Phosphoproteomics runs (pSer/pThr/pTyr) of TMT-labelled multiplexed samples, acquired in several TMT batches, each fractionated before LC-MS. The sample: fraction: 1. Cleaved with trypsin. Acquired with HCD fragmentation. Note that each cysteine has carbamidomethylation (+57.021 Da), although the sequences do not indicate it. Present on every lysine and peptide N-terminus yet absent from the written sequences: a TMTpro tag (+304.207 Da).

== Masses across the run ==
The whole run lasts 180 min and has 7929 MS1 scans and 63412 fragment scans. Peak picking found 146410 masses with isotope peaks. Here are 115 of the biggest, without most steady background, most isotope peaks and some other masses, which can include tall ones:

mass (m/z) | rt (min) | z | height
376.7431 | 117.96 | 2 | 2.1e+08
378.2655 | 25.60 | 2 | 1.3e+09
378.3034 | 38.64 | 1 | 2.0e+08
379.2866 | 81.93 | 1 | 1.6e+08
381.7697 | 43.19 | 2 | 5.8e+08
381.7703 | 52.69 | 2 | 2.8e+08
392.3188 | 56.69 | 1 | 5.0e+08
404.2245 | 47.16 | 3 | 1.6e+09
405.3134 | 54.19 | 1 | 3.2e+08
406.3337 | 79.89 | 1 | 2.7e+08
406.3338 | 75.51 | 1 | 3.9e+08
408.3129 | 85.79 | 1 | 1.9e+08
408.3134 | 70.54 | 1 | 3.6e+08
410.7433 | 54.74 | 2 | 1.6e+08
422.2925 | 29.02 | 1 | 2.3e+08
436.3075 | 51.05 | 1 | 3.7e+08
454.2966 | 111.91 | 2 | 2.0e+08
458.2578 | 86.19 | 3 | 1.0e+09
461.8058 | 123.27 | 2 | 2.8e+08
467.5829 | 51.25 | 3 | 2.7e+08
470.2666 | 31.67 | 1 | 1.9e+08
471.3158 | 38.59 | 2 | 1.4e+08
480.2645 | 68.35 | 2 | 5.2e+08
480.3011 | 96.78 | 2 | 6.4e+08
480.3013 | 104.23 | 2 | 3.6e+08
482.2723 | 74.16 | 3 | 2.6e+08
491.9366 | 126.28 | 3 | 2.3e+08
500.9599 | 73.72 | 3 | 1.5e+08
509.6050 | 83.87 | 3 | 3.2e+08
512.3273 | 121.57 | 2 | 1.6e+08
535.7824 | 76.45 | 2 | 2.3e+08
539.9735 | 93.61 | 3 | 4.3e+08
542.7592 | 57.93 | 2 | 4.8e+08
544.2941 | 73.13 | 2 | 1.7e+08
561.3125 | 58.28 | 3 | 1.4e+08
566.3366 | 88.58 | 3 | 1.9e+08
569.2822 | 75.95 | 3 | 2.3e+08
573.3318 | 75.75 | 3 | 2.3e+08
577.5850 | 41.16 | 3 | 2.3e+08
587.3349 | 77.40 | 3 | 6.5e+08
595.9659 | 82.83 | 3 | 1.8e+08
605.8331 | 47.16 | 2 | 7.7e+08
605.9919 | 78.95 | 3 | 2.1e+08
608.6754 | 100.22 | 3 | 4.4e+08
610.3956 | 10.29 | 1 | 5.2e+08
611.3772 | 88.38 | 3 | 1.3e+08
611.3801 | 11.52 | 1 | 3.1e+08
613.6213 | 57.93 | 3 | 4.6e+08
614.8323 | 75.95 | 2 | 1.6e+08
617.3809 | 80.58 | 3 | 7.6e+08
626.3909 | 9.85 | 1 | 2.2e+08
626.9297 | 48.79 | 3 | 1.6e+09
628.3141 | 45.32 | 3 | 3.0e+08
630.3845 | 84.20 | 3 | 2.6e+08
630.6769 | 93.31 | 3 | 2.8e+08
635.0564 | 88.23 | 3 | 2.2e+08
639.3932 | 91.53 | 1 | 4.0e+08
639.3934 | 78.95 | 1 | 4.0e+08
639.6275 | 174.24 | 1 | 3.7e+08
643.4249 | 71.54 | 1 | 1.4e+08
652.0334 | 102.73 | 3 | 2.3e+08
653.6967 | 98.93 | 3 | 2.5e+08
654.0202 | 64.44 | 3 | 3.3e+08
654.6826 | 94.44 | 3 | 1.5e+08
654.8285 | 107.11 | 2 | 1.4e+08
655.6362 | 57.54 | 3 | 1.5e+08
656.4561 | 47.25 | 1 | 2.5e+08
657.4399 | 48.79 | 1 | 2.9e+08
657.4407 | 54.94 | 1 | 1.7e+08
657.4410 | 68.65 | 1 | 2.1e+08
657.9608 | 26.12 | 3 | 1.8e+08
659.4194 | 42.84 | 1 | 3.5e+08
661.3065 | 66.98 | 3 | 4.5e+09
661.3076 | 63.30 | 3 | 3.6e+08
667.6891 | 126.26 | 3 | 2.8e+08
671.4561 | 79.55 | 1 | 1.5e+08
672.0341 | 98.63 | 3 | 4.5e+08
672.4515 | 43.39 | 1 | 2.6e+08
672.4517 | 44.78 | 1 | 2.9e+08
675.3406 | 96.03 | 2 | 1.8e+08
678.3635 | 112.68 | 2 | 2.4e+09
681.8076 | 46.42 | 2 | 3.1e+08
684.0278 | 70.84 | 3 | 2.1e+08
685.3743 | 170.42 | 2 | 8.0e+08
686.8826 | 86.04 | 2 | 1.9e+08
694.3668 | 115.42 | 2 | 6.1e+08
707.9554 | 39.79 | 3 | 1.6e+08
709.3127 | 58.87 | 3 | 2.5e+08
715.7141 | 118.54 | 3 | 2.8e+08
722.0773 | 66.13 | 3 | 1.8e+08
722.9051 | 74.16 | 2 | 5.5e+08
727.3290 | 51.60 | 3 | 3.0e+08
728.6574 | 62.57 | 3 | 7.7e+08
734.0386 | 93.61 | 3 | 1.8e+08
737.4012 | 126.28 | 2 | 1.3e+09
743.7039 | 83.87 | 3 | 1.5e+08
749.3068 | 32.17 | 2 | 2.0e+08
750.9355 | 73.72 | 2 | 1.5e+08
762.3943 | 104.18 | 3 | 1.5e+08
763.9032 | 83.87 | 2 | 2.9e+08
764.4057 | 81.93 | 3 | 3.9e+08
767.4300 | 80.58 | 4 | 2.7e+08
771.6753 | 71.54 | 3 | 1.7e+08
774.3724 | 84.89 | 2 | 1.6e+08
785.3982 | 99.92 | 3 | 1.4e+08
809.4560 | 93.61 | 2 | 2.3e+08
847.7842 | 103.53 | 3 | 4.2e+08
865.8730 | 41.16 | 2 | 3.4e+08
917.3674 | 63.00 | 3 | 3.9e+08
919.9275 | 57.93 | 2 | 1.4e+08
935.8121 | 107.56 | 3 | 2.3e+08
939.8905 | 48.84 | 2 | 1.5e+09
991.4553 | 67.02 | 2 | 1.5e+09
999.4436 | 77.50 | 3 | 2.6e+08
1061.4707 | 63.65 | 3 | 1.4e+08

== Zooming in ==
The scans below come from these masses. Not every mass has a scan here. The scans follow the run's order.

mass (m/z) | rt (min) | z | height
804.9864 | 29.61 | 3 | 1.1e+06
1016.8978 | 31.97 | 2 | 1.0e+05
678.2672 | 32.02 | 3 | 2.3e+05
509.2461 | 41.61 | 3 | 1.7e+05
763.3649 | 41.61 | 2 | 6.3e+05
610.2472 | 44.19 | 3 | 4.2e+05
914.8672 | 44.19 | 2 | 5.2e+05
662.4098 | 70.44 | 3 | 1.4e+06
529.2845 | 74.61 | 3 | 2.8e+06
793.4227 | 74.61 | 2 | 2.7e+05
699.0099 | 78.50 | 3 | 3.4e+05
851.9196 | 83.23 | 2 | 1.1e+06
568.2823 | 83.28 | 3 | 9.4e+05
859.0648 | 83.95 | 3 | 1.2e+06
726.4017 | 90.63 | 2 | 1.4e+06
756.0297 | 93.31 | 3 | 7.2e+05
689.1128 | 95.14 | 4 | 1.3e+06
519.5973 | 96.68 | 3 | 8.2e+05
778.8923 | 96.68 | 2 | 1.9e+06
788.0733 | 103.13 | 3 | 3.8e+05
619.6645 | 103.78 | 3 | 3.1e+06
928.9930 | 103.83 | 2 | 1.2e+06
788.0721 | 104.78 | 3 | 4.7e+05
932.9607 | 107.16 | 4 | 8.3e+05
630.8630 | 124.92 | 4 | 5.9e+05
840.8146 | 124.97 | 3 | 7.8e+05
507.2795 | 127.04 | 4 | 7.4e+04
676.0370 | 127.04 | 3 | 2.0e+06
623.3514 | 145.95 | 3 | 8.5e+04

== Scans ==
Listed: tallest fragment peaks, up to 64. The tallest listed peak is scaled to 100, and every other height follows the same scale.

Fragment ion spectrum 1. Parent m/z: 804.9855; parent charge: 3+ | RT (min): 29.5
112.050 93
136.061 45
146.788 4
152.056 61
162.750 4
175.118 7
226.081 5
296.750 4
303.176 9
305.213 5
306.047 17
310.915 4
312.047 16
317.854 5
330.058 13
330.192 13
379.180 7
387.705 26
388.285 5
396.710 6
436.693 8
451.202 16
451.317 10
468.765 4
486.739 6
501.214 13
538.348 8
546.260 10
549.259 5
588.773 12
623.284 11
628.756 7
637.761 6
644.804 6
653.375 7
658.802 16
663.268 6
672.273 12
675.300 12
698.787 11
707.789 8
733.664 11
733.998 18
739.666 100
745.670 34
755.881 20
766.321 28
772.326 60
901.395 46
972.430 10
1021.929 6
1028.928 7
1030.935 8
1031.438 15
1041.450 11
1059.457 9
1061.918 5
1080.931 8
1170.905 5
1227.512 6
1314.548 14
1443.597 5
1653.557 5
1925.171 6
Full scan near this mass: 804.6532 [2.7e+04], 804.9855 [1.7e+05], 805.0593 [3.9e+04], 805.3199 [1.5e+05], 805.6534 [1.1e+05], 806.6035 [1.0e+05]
Peak annotations:
175.118 → y1 +R
303.176 → y3 +GA
546.260 → y6 +GGE
675.300 → y7 +E
901.395 → y9 +PE
451.202 → y9++
972.430 → y10 +A
379.180 → b3++ +RES[Phospho]
436.693 → b4++ +D
501.214 → b5++ +E
637.761 → b8++ +SGE
1041.450 → y11-H3PO4
1227.512 → y13-H3PO4
1314.548 → y14-H3PO4
1443.597 → y15-H3PO4
330.192 → b3-H3PO4++
387.705 → b4-H3PO4++
588.773 → b8-H3PO4++
628.756 → b8-H2O++
672.273 → b9-H3PO4++
707.789 → b10-H3PO4++
772.326 → parent-H3PO4+++
305.213 → whole tag
Plausible peptides:
1. RES[Phospho]DESGES[Phospho]APEEGGEGAR | highly likely, 95%

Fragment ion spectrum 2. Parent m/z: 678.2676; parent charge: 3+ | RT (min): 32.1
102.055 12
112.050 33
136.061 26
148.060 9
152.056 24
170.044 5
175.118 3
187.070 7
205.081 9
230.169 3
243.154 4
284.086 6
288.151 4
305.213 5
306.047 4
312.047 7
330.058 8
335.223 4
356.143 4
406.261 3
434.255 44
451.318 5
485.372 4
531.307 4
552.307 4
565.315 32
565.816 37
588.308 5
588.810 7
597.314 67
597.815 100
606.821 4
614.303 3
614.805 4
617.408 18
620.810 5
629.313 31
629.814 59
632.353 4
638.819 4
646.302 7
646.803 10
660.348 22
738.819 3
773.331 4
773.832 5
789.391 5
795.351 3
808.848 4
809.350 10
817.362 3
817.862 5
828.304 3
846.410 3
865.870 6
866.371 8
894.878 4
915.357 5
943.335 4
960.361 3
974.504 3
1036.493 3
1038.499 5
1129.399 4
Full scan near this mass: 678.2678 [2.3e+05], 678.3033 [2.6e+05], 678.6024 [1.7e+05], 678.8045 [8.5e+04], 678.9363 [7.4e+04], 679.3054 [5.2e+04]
Peak annotations:
148.060 → y1 +E
205.081 → y2 +G
434.255 → b1 +E
531.307 → b2 +P
660.348 → b3 +E
789.391 → b4 +E
846.410 → b5 +G
738.819 → b10++
187.070 → y2-H2O
960.361 → y9-H3PO4
773.331 → b11-H3PO4++
808.848 → b12-H3PO4++
865.870 → b13-H3PO4++
406.261 → a1
632.353 → a3
102.055 → immonium E
305.213 → whole tag
773.832 → b11-H3PO4++ isotope
866.371 → b13-H3PO4++ isotope
Plausible peptides:
1. EPEEGEDDRDS[Phospho]ANGE | almost certain, 99%

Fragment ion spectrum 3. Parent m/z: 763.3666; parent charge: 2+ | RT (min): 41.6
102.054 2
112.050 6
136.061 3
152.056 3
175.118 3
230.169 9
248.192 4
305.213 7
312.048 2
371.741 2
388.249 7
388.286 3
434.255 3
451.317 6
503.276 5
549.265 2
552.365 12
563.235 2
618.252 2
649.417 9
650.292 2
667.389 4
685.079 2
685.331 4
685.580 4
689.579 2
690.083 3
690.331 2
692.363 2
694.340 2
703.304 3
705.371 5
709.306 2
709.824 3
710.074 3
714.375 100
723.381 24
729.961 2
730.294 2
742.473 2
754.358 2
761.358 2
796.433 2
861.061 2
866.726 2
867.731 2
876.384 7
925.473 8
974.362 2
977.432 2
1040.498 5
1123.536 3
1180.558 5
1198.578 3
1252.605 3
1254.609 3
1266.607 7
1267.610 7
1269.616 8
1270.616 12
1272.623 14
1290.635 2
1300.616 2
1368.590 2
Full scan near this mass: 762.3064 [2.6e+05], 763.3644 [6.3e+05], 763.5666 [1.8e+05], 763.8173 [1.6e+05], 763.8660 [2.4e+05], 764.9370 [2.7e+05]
Peak annotations:
451.317 → y1 +K
552.365 → y2 +T
667.389 → y3 +D
796.433 → y4 +E
925.473 → y5 +E
1040.498 → y6 +D
730.294 → b3 +T[Phospho]DE
974.362 → b5 +ED
503.276 → b2-H3PO4
761.358 → b4-H3PO4
876.384 → b5-H3PO4
977.432 → b6-H3PO4
714.375 → parent-H3PO4++
754.358 → parent-H2O++
102.054 → immonium E
305.213 → whole tag
Plausible peptides:
1. T[Phospho]DEEDTK | almost certain, 99%

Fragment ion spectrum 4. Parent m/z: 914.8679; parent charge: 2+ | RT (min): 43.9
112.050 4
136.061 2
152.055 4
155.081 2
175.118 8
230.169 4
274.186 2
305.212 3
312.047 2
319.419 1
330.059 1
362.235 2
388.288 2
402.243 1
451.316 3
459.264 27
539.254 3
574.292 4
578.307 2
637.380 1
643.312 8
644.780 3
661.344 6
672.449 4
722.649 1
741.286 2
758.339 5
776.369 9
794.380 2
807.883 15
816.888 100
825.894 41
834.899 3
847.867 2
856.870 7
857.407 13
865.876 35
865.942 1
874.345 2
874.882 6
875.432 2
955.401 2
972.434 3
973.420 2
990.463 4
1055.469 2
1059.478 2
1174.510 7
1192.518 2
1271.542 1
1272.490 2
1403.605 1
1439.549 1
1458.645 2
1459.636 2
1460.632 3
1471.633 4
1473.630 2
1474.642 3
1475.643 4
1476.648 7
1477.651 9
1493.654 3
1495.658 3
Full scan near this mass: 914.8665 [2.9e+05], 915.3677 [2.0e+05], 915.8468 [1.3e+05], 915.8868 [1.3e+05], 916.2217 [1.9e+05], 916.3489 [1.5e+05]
Peak annotations:
175.118 → y1 +R
274.186 → y2 +V
402.243 → y4 +GA
459.264 → y5 +G
574.292 → y6 +D
741.286 → y7 +S[Phospho]
362.235 → b1 +G
578.307 → b3 +SE
874.345 → b5 +T[Phospho]D
973.420 → b6 +V
643.312 → y7-H3PO4
758.339 → y8-H3PO4
857.407 → y9-H3PO4
972.434 → y10-H3PO4
661.344 → b4-H3PO4
776.369 → b5-H3PO4
875.432 → b6-H3PO4
990.463 → b7-H3PO4
1272.490 → b9-H3PO4
865.876 → parent-H3PO4++
305.212 → whole tag
Plausible peptides:
1. GSET[Phospho]DVDS[Phospho]DGGAVR | highly likely, 95%

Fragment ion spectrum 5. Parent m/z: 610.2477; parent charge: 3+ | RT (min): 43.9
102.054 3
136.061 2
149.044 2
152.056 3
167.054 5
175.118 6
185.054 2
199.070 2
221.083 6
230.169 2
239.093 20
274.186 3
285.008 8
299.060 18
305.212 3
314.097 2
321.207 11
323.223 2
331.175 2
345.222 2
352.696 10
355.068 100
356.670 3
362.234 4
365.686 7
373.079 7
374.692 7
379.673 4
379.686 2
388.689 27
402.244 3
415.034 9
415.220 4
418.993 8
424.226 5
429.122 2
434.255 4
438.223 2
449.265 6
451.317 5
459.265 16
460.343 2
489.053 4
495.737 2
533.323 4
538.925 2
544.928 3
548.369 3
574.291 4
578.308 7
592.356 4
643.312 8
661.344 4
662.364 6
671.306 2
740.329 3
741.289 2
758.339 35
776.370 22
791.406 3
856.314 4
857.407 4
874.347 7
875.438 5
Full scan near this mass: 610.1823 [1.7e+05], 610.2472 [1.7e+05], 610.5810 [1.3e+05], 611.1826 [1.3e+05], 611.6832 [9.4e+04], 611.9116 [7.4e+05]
Same neutral mass as scan 4, in a different charge state and at about the same time. Recurring here: that scan's b3, b5, y1, y2, y4, y5, y6 and y7.
Peak annotations:
175.118 → y1 +R
274.186 → y2 +V
345.222 → y3 +A
402.244 → y4 +G
459.265 → y5 +G
574.291 → y6 +D
741.289 → y7 +S[Phospho]
856.314 → y8 +D
362.234 → b1 +G
449.265 → b2 +S
578.308 → b3 +E
874.347 → b5 +T[Phospho]D
643.312 → y7-H3PO4
758.339 → y8-H3PO4
379.673 → y8-H3PO4++
857.407 → y9-H3PO4
661.344 → b4-H3PO4
776.370 → b5-H3PO4
875.438 → b6-H3PO4
102.054 → immonium E
305.212 → whole tag
Plausible peptides:
1. GSET[Phospho]DVDS[Phospho]DGGAVR | almost certain, 99%

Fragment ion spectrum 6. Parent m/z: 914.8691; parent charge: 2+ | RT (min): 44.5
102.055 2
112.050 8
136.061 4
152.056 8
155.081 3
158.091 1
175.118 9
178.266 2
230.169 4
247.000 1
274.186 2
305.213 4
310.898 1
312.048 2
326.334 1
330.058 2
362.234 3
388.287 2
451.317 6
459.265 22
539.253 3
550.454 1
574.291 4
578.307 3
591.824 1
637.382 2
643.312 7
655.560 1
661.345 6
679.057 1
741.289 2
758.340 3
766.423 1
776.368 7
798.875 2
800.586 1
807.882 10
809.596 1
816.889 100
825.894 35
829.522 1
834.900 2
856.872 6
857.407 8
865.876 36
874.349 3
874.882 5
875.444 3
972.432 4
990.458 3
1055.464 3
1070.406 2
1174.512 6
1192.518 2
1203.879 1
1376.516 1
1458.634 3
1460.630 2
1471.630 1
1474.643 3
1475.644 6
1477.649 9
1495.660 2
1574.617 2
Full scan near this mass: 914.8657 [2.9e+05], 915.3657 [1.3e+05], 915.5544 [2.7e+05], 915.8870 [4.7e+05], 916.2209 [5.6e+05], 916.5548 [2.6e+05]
The same neutral mass as scan 5, at another charge. Recurring here: scan 5's b1, b3, b5, y1, y2, y5, y6 and y7.
Peak annotations:
175.118 → y1 +R
274.186 → y2 +V
459.265 → y5 +GGA
574.291 → y6 +D
741.289 → y7 +S[Phospho]
1070.406 → y10 +DVD
362.234 → b1 +G
578.307 → b3 +SE
874.349 → b5 +T[Phospho]D
158.091 → y1-NH3
643.312 → y7-H3PO4
758.340 → y8-H3PO4
857.407 → y9-H3PO4
972.432 → y10-H3PO4
661.345 → b4-H3PO4
776.368 → b5-H3PO4
875.444 → b6-H3PO4
990.458 → b7-H3PO4
865.876 → parent-H3PO4++
102.055 → immonium E
305.213 → whole tag
Plausible peptides:
1. GSET[Phospho]DVDS[Phospho]DGGAVR | highly likely, 95%

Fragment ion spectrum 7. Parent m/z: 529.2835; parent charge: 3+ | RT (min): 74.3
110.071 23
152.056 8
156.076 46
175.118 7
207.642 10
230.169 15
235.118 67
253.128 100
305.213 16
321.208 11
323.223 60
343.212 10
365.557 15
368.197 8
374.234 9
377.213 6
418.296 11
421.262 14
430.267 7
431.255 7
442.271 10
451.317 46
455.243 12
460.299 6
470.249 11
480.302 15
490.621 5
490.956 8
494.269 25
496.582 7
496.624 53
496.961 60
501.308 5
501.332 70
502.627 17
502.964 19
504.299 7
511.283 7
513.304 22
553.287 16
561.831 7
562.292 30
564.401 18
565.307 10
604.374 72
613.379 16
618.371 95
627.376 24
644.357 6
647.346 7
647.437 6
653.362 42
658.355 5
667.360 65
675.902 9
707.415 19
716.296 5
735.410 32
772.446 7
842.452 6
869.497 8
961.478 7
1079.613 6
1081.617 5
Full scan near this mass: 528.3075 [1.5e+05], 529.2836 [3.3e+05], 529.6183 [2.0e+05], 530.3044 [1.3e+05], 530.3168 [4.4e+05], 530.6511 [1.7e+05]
Peak annotations:
156.076 → y1 +H
253.128 → y2 +P
647.346 → y6
494.269 → y9++ +PSR
418.296 → b1 +L
470.249 → b5++
562.292 → b7++ +PS
667.360 → b9++ +PL
235.118 → y2-H2O
501.332 → b2-H3PO4
421.262 → b5-H3PO4++
513.304 → b7-H3PO4++
553.287 → b7-H2O++
561.831 → b8-H3PO4++
618.371 → b9-H3PO4++
658.355 → b9-H2O++
496.624 → parent-H3PO4+++
110.071 → immonium H
305.213 → whole tag
496.961 → parent-H3PO4+++ isotope
Plausible peptides:
1. LT[Phospho]PSRPSPLPH | almost certain, 99%

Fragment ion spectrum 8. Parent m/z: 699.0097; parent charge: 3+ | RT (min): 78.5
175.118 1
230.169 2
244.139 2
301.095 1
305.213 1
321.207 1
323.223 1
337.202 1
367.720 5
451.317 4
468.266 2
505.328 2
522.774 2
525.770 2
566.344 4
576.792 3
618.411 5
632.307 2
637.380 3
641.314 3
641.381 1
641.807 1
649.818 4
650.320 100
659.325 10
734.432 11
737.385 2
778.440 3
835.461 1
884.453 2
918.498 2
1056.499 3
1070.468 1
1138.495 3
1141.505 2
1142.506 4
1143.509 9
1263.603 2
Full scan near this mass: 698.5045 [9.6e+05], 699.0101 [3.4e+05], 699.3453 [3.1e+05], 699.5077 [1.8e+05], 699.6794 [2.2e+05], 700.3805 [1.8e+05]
Peak annotations:
451.317 → y1 +K
566.344 → y2 +D
637.380 → y3 +A
734.432 → y4 +P
367.720 → y4++
505.328 → b2 +TV
618.411 → b3 +L
778.440 → b4 +C
835.461 → b5 +G
918.498 → b6-H3PO4
1263.603 → b9-H3PO4
305.213 → whole tag
Plausible peptides:
1. TVLCGT[Phospho]CGQPADK | almost certain, 99%

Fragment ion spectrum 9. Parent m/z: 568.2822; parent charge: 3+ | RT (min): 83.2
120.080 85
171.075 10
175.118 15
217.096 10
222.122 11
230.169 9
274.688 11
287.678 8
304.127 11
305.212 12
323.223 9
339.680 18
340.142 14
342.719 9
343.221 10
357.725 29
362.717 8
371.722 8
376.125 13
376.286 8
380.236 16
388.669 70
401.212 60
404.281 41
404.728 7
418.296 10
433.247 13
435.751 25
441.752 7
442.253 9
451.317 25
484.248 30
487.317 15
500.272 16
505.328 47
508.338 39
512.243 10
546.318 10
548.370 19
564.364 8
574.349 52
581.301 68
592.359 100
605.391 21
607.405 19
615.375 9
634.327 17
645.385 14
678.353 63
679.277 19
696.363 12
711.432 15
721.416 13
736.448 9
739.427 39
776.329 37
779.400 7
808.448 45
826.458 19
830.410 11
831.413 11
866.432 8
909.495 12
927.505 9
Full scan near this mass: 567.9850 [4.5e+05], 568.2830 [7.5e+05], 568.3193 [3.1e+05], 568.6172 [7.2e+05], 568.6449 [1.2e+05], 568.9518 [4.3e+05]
Peak annotations:
175.118 → y1 +R
401.212 → y3 +PE
679.277 → y5 +PT[Phospho]
340.142 → y5++
776.329 → y6 +P
388.669 → y6++
404.281 → b1 +V
505.328 → b2 +T
592.359 → b3 +S
739.427 → b4 +F
826.458 → b5 +S
927.505 → b6 +T
484.248 → y4-H3PO4
581.301 → y5-H3PO4
678.353 → y6-H3PO4
339.680 → y6-H3PO4++
779.400 → y7-H3PO4
866.432 → y8-H3PO4
487.317 → b2-H2O
574.349 → b3-H2O
721.416 → b4-H2O
808.448 → b5-H2O
909.495 → b6-H2O
376.286 → a1
564.364 → a3
711.432 → a4
376.125 → internal PPT[Phospho]
120.080 → immonium F
305.212 → whole tag
Plausible peptides:
1. VTSFSTPPT[Phospho]PER | almost certain, 99%

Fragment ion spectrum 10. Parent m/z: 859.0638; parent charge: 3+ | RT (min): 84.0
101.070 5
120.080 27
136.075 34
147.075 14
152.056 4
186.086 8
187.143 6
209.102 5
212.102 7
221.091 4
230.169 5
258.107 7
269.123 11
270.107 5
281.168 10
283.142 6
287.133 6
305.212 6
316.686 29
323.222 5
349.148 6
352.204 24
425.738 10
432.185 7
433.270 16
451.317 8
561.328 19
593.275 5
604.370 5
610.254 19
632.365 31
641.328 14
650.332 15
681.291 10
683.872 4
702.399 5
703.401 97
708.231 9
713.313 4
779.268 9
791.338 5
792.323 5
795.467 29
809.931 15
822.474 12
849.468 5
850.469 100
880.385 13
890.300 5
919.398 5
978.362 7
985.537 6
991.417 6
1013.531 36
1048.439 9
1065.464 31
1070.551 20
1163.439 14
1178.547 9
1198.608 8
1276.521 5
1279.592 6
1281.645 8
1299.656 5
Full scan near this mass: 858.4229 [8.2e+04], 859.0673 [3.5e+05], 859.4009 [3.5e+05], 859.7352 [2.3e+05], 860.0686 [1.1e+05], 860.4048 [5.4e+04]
Peak annotations:
147.075 → y1 +Q
708.231 → y5
779.268 → y6 +A
978.362 → y8 +AQ
1163.439 → y10 +GQ
1276.521 → y11 +L
433.270 → b1 +Q
561.328 → b2 +Q
632.365 → b3 +A
703.401 → b4 +A
850.469 → b5 +F
1013.531 → b6 +Y
1070.551 → b7 +G
1198.608 → b8 +Q
1299.656 → b9 +T
258.107 → y2-H2O
610.254 → y5-H3PO4
681.291 → y6-H3PO4
890.300 → y7-NH3
880.385 → y8-H3PO4
1065.464 → y10-H3PO4
1178.547 → y11-H3PO4
1279.592 → y12-H3PO4
1281.645 → b9-H2O
604.370 → a3
822.474 → a5
985.537 → a6
186.086 → internal GQ
209.102 → internal AH
221.091 → internal YG
269.123 → internal GQT-H2O
287.133 → internal GQT
349.148 → internal YGQ
101.070 → immonium Q
120.080 → immonium F
136.075 → immonium Y
305.212 → whole tag
Plausible peptides:
1. QQAAFYGQTLGQAQAHS[Phospho]QEQ | highly likely, 90%

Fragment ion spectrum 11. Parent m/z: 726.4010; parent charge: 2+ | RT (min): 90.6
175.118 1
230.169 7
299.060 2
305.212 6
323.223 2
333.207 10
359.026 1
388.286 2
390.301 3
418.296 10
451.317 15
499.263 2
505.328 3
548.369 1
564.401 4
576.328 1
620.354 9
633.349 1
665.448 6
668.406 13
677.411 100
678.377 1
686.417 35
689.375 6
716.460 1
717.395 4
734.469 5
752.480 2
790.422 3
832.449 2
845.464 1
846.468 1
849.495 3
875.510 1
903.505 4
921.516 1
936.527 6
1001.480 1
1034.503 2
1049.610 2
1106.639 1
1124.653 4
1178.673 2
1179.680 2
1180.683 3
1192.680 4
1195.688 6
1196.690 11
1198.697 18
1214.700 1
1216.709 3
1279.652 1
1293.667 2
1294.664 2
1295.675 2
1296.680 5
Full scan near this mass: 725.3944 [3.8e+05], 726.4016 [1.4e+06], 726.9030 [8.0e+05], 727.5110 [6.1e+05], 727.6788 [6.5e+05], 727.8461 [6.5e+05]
Peak annotations:
451.317 → y1 +K
564.401 → y2 +L
665.448 → y3 +T
832.449 → y4 +S[Phospho]
1034.503 → y6 +SD
418.296 → b1 +L
505.328 → b2 +S
620.354 → b3 +D
1001.480 → b6 +S[Phospho]TL
734.469 → y4-H3PO4
849.495 → y5-H3PO4
936.527 → y6-H3PO4
689.375 → b4-H3PO4
790.422 → b5-H3PO4
903.505 → b6-H3PO4
390.301 → a1
677.411 → parent-H3PO4++
717.395 → parent-H2O++
305.212 → whole tag
Plausible peptides:
1. LSDS[Phospho]TLK | more likely than not, 65%
2. ISDS[Phospho]TLK | less likely, 35%
These differ only by I and L, which have the same mass.

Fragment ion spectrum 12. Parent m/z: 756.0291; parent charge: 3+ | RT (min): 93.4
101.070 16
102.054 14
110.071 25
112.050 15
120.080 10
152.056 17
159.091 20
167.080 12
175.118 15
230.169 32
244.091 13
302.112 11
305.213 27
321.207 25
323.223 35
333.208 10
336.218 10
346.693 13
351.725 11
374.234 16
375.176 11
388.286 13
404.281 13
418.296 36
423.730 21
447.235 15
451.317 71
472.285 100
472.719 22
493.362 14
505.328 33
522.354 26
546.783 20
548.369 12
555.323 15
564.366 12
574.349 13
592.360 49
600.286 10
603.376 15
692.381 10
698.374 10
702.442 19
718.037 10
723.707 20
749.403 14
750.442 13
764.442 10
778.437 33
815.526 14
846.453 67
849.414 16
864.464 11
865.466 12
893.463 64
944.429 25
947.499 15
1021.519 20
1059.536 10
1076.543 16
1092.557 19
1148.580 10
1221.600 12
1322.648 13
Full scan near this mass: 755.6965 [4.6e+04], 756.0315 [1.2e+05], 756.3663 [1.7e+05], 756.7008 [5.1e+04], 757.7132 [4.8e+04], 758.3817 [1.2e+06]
Peak annotations:
175.118 → y1 +R
472.285 → y4 +PSL
944.429 → y8
472.719 → y8++
418.296 → b1 +L
505.328 → b2 +S
592.360 → b3 +S
778.437 → b4 +W
893.463 → b5 +D
1021.519 → b6 +Q
1092.557 → b7 +A
1221.600 → b8 +E
1322.648 → b9 +T
555.323 → y5-H3PO4
692.381 → y6-H3PO4
346.693 → y6-H3PO4++
749.403 → y7-H3PO4
846.453 → y8-H3PO4
423.730 → y8-H3PO4++
947.499 → y9-H3PO4
1076.543 → y10-H3PO4
574.349 → b3-H2O
564.366 → a3
750.442 → a4
865.466 → a5
244.091 → internal DQ
302.112 → internal WD
101.070 → immonium Q
102.054 → immonium E
110.071 → immonium H
159.091 → immonium W
305.213 → whole tag
Plausible peptides:
1. LSSWDQAETPGHT[Phospho]PSLR | almost certain, 99%

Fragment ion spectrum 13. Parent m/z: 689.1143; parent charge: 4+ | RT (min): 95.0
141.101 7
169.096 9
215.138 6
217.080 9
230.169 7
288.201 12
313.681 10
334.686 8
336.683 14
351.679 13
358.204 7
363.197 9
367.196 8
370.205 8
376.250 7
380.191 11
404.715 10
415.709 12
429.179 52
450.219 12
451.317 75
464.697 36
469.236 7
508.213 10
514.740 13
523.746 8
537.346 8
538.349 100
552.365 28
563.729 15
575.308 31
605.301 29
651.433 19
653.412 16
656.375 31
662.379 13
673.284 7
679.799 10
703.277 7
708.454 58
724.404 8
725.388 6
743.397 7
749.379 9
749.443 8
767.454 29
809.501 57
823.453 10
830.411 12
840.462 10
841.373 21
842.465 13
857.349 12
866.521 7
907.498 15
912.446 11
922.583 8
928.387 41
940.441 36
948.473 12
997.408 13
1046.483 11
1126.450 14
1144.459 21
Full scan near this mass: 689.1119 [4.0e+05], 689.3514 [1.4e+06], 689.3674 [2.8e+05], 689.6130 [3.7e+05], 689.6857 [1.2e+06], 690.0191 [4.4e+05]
Peak annotations:
451.317 → y1 +K
552.365 → y2 +T
653.412 → y3 +T
767.454 → y4 +N
866.521 → y5 +V
724.404 → y11++
823.453 → y13++ +PT
907.498 → y15++ +PA
673.284 → b3 +NSS[Phospho]
841.373 → b5 +PA
940.441 → b6 +V
749.443 → y4-H2O
575.308 → b3-H3PO4
743.397 → b5-H3PO4
842.465 → b6-H3PO4
912.446 → a6
367.196 → internal PAPT
Plausible peptides:
1. NSS[Phospho]PAVPAPTPEGVQAVNTTK | about even, 60%
2. NS[Phospho]SPAVPAPTPEGVQAVNTTK | less likely, 35%
The peaks do not settle the modification site.

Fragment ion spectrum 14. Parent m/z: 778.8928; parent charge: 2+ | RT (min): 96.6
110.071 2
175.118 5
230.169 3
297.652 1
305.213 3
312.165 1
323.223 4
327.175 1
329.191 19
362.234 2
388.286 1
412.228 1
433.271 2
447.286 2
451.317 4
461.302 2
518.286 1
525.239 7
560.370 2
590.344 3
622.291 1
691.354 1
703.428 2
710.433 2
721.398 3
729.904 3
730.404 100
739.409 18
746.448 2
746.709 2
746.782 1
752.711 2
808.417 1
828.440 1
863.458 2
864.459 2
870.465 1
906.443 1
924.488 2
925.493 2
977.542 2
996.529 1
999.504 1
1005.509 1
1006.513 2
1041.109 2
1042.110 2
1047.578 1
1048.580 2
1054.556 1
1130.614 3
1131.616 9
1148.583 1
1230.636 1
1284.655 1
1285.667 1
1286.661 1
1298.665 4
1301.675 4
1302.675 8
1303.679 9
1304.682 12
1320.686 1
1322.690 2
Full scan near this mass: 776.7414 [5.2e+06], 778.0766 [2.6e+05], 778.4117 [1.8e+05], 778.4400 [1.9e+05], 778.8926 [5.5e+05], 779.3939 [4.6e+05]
Peak annotations:
175.118 → y1 +R
329.191 → y3 +PG
362.234 → b1 +G
461.302 → b2 +V
590.344 → b3 +E
703.428 → b4 +I
863.458 → b5 +C
1047.578 → b7 +IA
312.165 → y3-NH3
412.228 → y4-H3PO4
1130.614 → b8-H3PO4
729.904 → parent-H3PO4++
305.213 → whole tag
Plausible peptides:
1. GVEICIAT[Phospho]PGR | almost certain, 99%

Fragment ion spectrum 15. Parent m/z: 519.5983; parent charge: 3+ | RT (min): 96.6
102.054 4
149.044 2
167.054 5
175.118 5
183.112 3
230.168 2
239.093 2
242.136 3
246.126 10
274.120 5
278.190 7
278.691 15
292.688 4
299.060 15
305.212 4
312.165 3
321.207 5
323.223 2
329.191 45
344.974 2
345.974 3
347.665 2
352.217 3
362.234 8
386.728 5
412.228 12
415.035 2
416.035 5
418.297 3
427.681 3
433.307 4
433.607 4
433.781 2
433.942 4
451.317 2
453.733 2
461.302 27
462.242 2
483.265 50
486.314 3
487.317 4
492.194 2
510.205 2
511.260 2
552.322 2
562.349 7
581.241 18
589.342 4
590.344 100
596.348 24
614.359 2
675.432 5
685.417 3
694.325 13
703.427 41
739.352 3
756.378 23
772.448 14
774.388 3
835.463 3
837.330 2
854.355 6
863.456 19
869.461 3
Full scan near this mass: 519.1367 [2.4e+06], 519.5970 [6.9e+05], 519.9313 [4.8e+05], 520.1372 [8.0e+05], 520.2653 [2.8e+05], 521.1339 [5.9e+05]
Same neutral mass as scan 14, in a different charge state and at about the same time. Shared peaks include scan 14's b1, b2, b3, b4, b5, y1 and y3.
Peak annotations:
175.118 → y1 +R
329.191 → y3 +PG
510.205 → y4 +T[Phospho]
581.241 → y5 +A
694.325 → y6 +I
347.665 → y6++
854.355 → y7 +C
427.681 → y7++
362.234 → b1 +G
461.302 → b2 +V
590.344 → b3 +E
703.427 → b4 +I
863.456 → b5 +C
312.165 → y3-NH3
412.228 → y4-H3PO4
492.194 → y4-H2O
483.265 → y5-H3PO4
242.136 → y5-H3PO4++
596.348 → y6-H3PO4
756.378 → y7-H3PO4
837.330 → y7-NH3
869.461 → y8-H3PO4
685.417 → b4-H2O
433.307 → a2
562.349 → a3
675.432 → a4
835.463 → a5
246.126 → internal IC-CO
274.120 → internal IC
102.054 → immonium E
305.212 → whole tag
Plausible peptides:
1. GVEICIAT[Phospho]PGR | almost certain, 99%

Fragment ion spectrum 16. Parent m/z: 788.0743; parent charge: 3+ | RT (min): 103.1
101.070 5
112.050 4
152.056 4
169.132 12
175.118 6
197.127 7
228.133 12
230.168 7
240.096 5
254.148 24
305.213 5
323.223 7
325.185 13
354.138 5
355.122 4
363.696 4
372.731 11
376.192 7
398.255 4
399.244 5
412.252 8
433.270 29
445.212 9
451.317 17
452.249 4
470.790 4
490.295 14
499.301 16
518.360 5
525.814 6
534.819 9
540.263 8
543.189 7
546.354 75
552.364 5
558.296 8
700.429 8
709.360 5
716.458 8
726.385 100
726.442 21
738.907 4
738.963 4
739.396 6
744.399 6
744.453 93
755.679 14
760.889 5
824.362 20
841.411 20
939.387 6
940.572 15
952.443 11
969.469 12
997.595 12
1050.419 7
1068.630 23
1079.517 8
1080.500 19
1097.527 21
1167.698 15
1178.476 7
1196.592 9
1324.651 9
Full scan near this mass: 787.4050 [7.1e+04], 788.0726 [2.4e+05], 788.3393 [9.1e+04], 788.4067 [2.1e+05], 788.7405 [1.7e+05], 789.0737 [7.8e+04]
Peak annotations:
175.118 → y1 +R
376.192 → y3 +SN
543.189 → y4 +S[Phospho]
824.362 → y7 +PAL
939.387 → y8 +D
433.270 → b1 +Q
546.354 → b2 +L
744.453 → b4 +PT
940.572 → b6 +PV
997.595 → b7 +G
1068.630 → b8 +A
1167.698 → b9 +V
445.212 → y4-H3PO4
558.296 → y5-H3PO4
726.385 → y7-H3PO4
363.696 → y7-H3PO4++
841.411 → y8-H3PO4
969.469 → y9-H3PO4
1050.419 → y9-NH3
1097.527 → y10-H3PO4
1178.476 → y10-NH3
1196.592 → y11-H3PO4
1324.651 → y13-H3PO4
760.889 → y15-H3PO4++
726.442 → b4-H2O
518.360 → a2
716.458 → a4
169.132 → internal PV-CO
197.127 → internal PV
228.133 → internal VQ
254.148 → internal PVG
325.185 → internal PVGA
452.249 → internal PTPVG
101.070 → immonium Q
305.213 → whole tag
Plausible peptides:
1. QLPTPVGAVQQDPALS[Phospho]SNR | highly likely, 95%

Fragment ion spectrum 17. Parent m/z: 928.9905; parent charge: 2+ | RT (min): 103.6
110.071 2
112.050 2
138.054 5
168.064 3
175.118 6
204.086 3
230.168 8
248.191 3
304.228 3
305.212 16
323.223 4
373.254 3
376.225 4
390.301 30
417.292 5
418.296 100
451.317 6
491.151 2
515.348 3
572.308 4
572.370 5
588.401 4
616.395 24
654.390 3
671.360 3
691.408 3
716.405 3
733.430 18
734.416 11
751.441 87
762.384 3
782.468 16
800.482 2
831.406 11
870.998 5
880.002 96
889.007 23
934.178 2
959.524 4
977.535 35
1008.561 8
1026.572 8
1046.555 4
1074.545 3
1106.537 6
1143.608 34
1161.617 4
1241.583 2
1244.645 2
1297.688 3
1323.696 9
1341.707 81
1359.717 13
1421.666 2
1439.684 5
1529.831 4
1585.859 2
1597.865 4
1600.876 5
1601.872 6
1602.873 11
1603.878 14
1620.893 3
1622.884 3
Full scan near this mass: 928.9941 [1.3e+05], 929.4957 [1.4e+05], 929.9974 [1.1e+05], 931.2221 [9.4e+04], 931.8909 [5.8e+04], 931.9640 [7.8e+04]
Peak annotations:
175.118 → y1 +R
373.254 → y3 +VV
654.390 → y6 +PPS
751.441 → y7 +P
376.225 → y7++
977.535 → y9 +PE
1241.583 → y11 +PS[Phospho]
1439.684 → y13 +PT
418.296 → b1 +L
515.348 → b2 +P
616.395 → b3 +T
1106.537 → b7
733.430 → y7-H2O
734.416 → y7-NH3
959.524 → y9-H2O
1046.555 → y10-H3PO4
1143.608 → y11-H3PO4
572.308 → y11-H3PO4++
1244.645 → y12-H3PO4
1341.707 → y13-H3PO4
1421.666 → y13-H2O
671.360 → y13-H3PO4++
782.468 → b5-H3PO4
1008.561 → b7-H3PO4
390.301 → a1
588.401 → a3
880.002 → parent-H3PO4++
491.151 → internal PS[Phospho]PE
305.212 → whole tag
Plausible peptides:
1. LPTPS[Phospho]PEPPPSVVR | almost certain, 99%

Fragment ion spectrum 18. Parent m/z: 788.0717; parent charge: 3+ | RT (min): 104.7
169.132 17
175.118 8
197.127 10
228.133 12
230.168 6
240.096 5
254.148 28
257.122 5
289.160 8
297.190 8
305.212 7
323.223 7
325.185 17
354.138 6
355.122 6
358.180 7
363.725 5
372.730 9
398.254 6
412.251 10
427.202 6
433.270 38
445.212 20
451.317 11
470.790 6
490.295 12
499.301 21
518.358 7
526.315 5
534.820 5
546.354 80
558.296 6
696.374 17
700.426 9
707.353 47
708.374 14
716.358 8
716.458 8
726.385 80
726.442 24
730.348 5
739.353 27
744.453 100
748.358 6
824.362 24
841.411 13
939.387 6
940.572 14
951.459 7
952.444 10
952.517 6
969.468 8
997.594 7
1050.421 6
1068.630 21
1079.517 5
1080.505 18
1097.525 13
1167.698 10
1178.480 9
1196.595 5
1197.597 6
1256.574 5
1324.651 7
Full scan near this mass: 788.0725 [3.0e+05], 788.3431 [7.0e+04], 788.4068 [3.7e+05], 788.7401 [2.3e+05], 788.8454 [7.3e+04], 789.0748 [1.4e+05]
Same precursor as scan 16, but 2 min later. A modification may sit on another residue here, which would move the fragments between the two sites. The peaks in common include scan 16's b4, b6, b7, b8, b9, y1, y7 and y8.
Peak annotations:
175.118 → y1 +R
289.160 → y2 +N
824.362 → y7
939.387 → y8 +D
433.270 → b1 +Q
546.354 → b2 +L
744.453 → b4 +PT
940.572 → b6 +PV
997.594 → b7 +G
1068.630 → b8 +A
1167.698 → b9 +V
358.180 → y3-H3PO4
445.212 → y4-H3PO4
558.296 → y5-H3PO4
726.385 → y7-H3PO4
841.411 → y8-H3PO4
969.468 → y9-H3PO4
1050.421 → y9-NH3
1097.525 → y10-H3PO4
1178.480 → y10-NH3
1196.595 → y11-H3PO4
1324.651 → y13-H3PO4
726.442 → b4-H2O
518.358 → a2
716.458 → a4
169.132 → internal PV-CO
197.127 → internal PV
228.133 → internal VQ
254.148 → internal PVG
257.122 → internal QQ
325.185 → internal PVGA
305.212 → whole tag
1197.597 → y11-H3PO4 isotope
Plausible peptides:
1. QLPTPVGAVQQDPALSS[Phospho]NR | highly likely, 90%
2. QLPTPVGAVQQDPALS[Phospho]SNR | less likely, 5%
The peaks do not settle the modification site.

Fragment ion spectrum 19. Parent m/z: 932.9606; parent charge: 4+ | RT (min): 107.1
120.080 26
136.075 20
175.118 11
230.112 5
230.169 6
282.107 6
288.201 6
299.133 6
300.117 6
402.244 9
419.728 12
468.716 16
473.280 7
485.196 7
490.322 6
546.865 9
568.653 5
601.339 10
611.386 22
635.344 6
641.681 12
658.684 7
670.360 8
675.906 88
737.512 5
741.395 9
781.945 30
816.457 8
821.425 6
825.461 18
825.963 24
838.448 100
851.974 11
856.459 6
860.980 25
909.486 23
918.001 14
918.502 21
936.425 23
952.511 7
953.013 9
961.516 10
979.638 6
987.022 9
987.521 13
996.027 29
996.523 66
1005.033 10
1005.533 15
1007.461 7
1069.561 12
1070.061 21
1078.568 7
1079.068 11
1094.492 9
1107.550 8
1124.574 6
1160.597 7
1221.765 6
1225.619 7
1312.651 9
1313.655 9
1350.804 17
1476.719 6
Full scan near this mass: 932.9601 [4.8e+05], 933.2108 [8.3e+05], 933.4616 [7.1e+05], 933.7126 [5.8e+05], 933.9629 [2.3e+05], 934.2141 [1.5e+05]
Peak annotations:
175.118 → y1 +R
288.201 → y2 +L
402.244 → y3 +N
473.280 → y4 +A
601.339 → y5 +Q
936.425 → y8 +PAS[Phospho]
468.716 → y8++
1007.461 → y9 +A
1094.492 → y10 +S
737.512 → b1 +K
979.638 → b3 +LE
490.322 → b3++
546.865 → b4++ +L
1221.765 → b5 +E
611.386 → b5++
1350.804 → b6 +E
675.906 → b6++
781.945 → b8++ +PD
825.461 → b9++ +S
860.980 → b10++ +A
918.001 → b11++ +N
961.516 → b12++ +S
1005.033 → b13++ +S
1078.568 → b14++ +F
670.360 → y6-H3PO4
741.395 → y7-H3PO4
838.448 → y8-H3PO4
419.728 → y8-H3PO4++
909.486 → y9-H3PO4
996.523 → y10-H3PO4
1124.574 → y11-H3PO4
1225.619 → y12-H3PO4
1312.651 → y13-H3PO4
816.457 → b9-H2O++
851.974 → b10-H2O++
952.511 → b12-H2O++
996.027 → b13-H2O++
1069.561 → b14-H2O++
1070.061 → b14-NH3++
230.112 → internal TQ
282.107 → internal PDS-H2O
300.117 → internal PDS
485.196 → internal PDSAN
120.080 → immonium F
136.075 → immonium Y
825.963 → b9++ isotope
918.502 → b11++ isotope
953.013 → b12-H2O++ isotope
1005.533 → b13++ isotope
1079.068 → b14++ isotope
1313.655 → y13-H3PO4 isotope
Plausible peptides:
1. KLELEEPDSANSSFYSTQSAPAS[Phospho]QANLR | almost certain, 99%

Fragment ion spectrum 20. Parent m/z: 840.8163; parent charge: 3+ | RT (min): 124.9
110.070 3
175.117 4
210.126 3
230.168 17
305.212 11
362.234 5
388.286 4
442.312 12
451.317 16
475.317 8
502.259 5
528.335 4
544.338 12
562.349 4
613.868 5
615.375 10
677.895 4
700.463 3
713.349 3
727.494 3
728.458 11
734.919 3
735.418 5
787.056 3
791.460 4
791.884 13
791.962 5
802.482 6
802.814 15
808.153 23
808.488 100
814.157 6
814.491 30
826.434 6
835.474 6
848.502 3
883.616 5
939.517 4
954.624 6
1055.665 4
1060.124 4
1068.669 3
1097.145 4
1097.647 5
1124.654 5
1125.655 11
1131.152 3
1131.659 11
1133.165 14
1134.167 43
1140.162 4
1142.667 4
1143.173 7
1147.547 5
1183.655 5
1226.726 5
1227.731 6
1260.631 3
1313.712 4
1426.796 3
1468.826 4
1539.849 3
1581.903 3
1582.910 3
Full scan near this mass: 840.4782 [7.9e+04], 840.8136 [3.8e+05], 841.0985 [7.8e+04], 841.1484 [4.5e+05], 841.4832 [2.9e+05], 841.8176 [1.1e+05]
Peak annotations:
451.317 → y1 +K
883.616 → y2 +K
442.312 → y2++
1055.665 → y4 +GD
528.335 → y4++
1226.726 → y6 +GN
613.868 → y6++
677.895 → y7++ +Q
1468.826 → y8 +N
734.919 → y8++
1581.903 → y9 +L
791.460 → y9++
362.234 → b1 +G
475.317 → b2 +I
713.349 → b4 +S[Phospho]A
826.434 → b5 +L
939.517 → b6 +L
544.338 → b3-H3PO4
615.375 → b4-H3PO4
728.458 → b5-H3PO4
954.624 → b7-H3PO4
1068.669 → b8-H3PO4
808.153 → parent-H3PO4+++
305.212 → whole tag
735.418 → y8++ isotope
791.962 → y9++ isotope
1227.731 → y6 isotope
1582.910 → y9 isotope
Plausible peptides:
1. GIS[Phospho]ALLLNQGNGDKK | highly likely, 90%

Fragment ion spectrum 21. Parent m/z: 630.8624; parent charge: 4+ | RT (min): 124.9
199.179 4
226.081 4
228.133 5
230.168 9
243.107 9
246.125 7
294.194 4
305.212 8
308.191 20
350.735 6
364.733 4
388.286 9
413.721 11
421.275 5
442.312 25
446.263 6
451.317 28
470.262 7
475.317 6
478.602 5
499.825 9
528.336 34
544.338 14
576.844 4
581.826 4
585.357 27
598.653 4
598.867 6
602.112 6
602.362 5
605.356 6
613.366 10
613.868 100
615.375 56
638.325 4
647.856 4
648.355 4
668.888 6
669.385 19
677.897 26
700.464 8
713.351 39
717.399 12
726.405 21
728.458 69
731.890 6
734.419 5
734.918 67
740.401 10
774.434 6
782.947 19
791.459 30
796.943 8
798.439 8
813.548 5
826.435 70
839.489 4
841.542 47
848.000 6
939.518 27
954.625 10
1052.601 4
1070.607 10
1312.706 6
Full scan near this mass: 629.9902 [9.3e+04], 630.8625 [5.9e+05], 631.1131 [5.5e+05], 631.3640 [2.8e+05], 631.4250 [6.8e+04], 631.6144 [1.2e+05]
The same neutral mass as scan 20, at another charge and at about the same time. Shared peaks include scan 20's b6, y1, y2++, y4++, y6++, y7++, y8++ and y9++.
Peak annotations:
451.317 → y1 +K
442.312 → y2++ +K
499.825 → y3++ +D
528.336 → y4++ +G
585.357 → y5++ +N
613.868 → y6++ +G
677.897 → y7++ +Q
734.918 → y8++ +N
791.459 → y9++ +L
848.000 → y10++ +L
475.317 → b2 +GI
713.351 → b4 +S[Phospho]A
826.435 → b5 +L
939.518 → b6 +L
1052.601 → b7 +L
576.844 → y5-NH3++
605.356 → y6-NH3++
668.888 → y7-H2O++
669.385 → y7-NH3++
726.405 → y8-NH3++
782.947 → y9-NH3++
839.489 → y10-NH3++
544.338 → b3-H3PO4
615.375 → b4-H3PO4
728.458 → b5-H3PO4
841.542 → b6-H3PO4
954.625 → b7-H3PO4
798.439 → a5
228.133 → internal LN
243.107 → internal NQ
305.212 → whole tag
Plausible peptides:
1. GIS[Phospho]ALLLNQGNGDKK | almost certain, 99%

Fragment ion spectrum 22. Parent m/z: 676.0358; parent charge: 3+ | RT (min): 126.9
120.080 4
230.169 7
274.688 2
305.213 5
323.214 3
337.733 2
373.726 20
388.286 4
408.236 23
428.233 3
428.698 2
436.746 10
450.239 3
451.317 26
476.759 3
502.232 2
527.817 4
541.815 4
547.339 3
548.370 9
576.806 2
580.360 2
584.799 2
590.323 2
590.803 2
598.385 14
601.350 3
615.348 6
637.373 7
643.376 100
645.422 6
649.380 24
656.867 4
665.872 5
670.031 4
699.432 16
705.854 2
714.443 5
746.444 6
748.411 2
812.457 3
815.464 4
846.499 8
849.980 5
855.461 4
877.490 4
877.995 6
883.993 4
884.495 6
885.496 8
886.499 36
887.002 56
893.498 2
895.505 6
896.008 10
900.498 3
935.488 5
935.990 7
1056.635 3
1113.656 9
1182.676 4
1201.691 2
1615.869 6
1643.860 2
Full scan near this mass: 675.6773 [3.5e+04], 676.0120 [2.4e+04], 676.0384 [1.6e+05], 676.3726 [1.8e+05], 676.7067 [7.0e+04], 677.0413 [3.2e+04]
Peak annotations:
451.317 → y1 +K
598.385 → y2 +F
699.432 → y3 +T
846.499 → y4 +F
1056.635 → y6 +PL
1113.656 → y7 +G
746.444 → b4
373.726 → b4++
590.803 → b8++
1182.676 → y8-H3PO4
815.464 → b5-H3PO4
408.236 → b5-H3PO4++
436.746 → b6-H3PO4++
541.815 → b8-H3PO4++
615.348 → b9-H3PO4++
665.872 → b10-H3PO4++
705.854 → b10-H2O++
643.376 → parent-H3PO4+++
670.031 → parent-H2O+++
120.080 → immonium F
305.213 → whole tag
Plausible peptides:
1. GRLDS[Phospho]GPLFTFK | almost certain, 99%

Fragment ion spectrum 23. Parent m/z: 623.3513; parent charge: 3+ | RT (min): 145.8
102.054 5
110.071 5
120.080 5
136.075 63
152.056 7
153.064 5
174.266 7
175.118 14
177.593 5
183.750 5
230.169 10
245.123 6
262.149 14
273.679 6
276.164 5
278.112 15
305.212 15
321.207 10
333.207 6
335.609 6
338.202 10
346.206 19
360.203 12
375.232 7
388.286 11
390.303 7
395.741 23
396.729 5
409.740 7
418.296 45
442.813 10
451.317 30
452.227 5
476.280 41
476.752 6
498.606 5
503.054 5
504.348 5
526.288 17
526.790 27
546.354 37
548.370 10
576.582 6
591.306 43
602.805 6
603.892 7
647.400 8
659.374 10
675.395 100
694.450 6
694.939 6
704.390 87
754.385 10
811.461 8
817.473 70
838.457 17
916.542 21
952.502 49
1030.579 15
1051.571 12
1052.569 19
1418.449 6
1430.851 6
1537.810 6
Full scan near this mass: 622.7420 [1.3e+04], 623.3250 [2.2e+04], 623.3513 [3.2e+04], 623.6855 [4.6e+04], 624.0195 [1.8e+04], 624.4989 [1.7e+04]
Peak annotations:
175.118 → y1 +R
262.149 → y2 +S
375.232 → y3 +L
476.280 → y4 +T
591.306 → y5 +D
704.390 → y6 +L
817.473 → y7 +L
916.542 → y8 +V
1030.579 → y9 +N
418.296 → b1 +I
546.354 → b2 +Q
675.395 → b3 +E
838.457 → b4 +Y
952.502 → b5 +N
1051.571 → b6 +V
245.123 → y2-NH3
390.303 → a1
647.400 → a3
278.112 → internal YN
102.054 → immonium E
136.075 → immonium Y
305.212 → whole tag
Plausible peptides:
1. IQEYNVLLDTLSR | almost certain, 99%

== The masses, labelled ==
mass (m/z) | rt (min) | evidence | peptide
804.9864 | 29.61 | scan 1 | RES[Phospho]DESGES[Phospho]APEEGGEGAR
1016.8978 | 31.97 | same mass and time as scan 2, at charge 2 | EPEEGEDDRDS[Phospho]ANGE
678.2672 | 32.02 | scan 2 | EPEEGEDDRDS[Phospho]ANGE
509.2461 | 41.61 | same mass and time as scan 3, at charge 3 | T[Phospho]DEEDTK
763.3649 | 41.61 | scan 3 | T[Phospho]DEEDTK
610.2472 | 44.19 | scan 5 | GSET[Phospho]DVDS[Phospho]DGGAVR
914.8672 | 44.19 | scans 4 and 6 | GSET[Phospho]DVDS[Phospho]DGGAVR
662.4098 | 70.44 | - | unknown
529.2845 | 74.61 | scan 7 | LT[Phospho]PSRPSPLPH
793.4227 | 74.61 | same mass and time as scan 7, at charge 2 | LT[Phospho]PSRPSPLPH
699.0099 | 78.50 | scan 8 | TVLCGT[Phospho]CGQPADK
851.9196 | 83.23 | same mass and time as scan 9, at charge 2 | VTSFSTPPT[Phospho]PER
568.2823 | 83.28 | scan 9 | VTSFSTPPT[Phospho]PER
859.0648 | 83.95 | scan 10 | QQAAFYGQTLGQAQAHS[Phospho]QEQ
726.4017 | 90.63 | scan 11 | LSDS[Phospho]TLK (I or L uncertain)
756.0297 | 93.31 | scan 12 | LSSWDQAETPGHT[Phospho]PSLR
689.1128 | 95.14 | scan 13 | NSS[Phospho]PAVPAPTPEGVQAVNTTK (site uncertain)
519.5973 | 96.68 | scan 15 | GVEICIAT[Phospho]PGR
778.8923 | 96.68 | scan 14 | GVEICIAT[Phospho]PGR
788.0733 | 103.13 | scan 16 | QLPTPVGAVQQDPALS[Phospho]SNR
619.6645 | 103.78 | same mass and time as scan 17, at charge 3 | LPTPS[Phospho]PEPPPSVVR
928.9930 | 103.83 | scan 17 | LPTPS[Phospho]PEPPPSVVR
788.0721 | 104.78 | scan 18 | QLPTPVGAVQQDPALSS[Phospho]NR (site uncertain)
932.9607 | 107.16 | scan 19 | KLELEEPDSANSSFYSTQSAPAS[Phospho]QANLR
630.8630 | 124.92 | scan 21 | GIS[Phospho]ALLLNQGNGDKK
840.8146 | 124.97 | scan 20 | GIS[Phospho]ALLLNQGNGDKK
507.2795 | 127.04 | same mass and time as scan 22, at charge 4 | GRLDS[Phospho]GPLFTFK
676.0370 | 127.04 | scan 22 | GRLDS[Phospho]GPLFTFK
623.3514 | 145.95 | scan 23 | IQEYNVLLDTLSR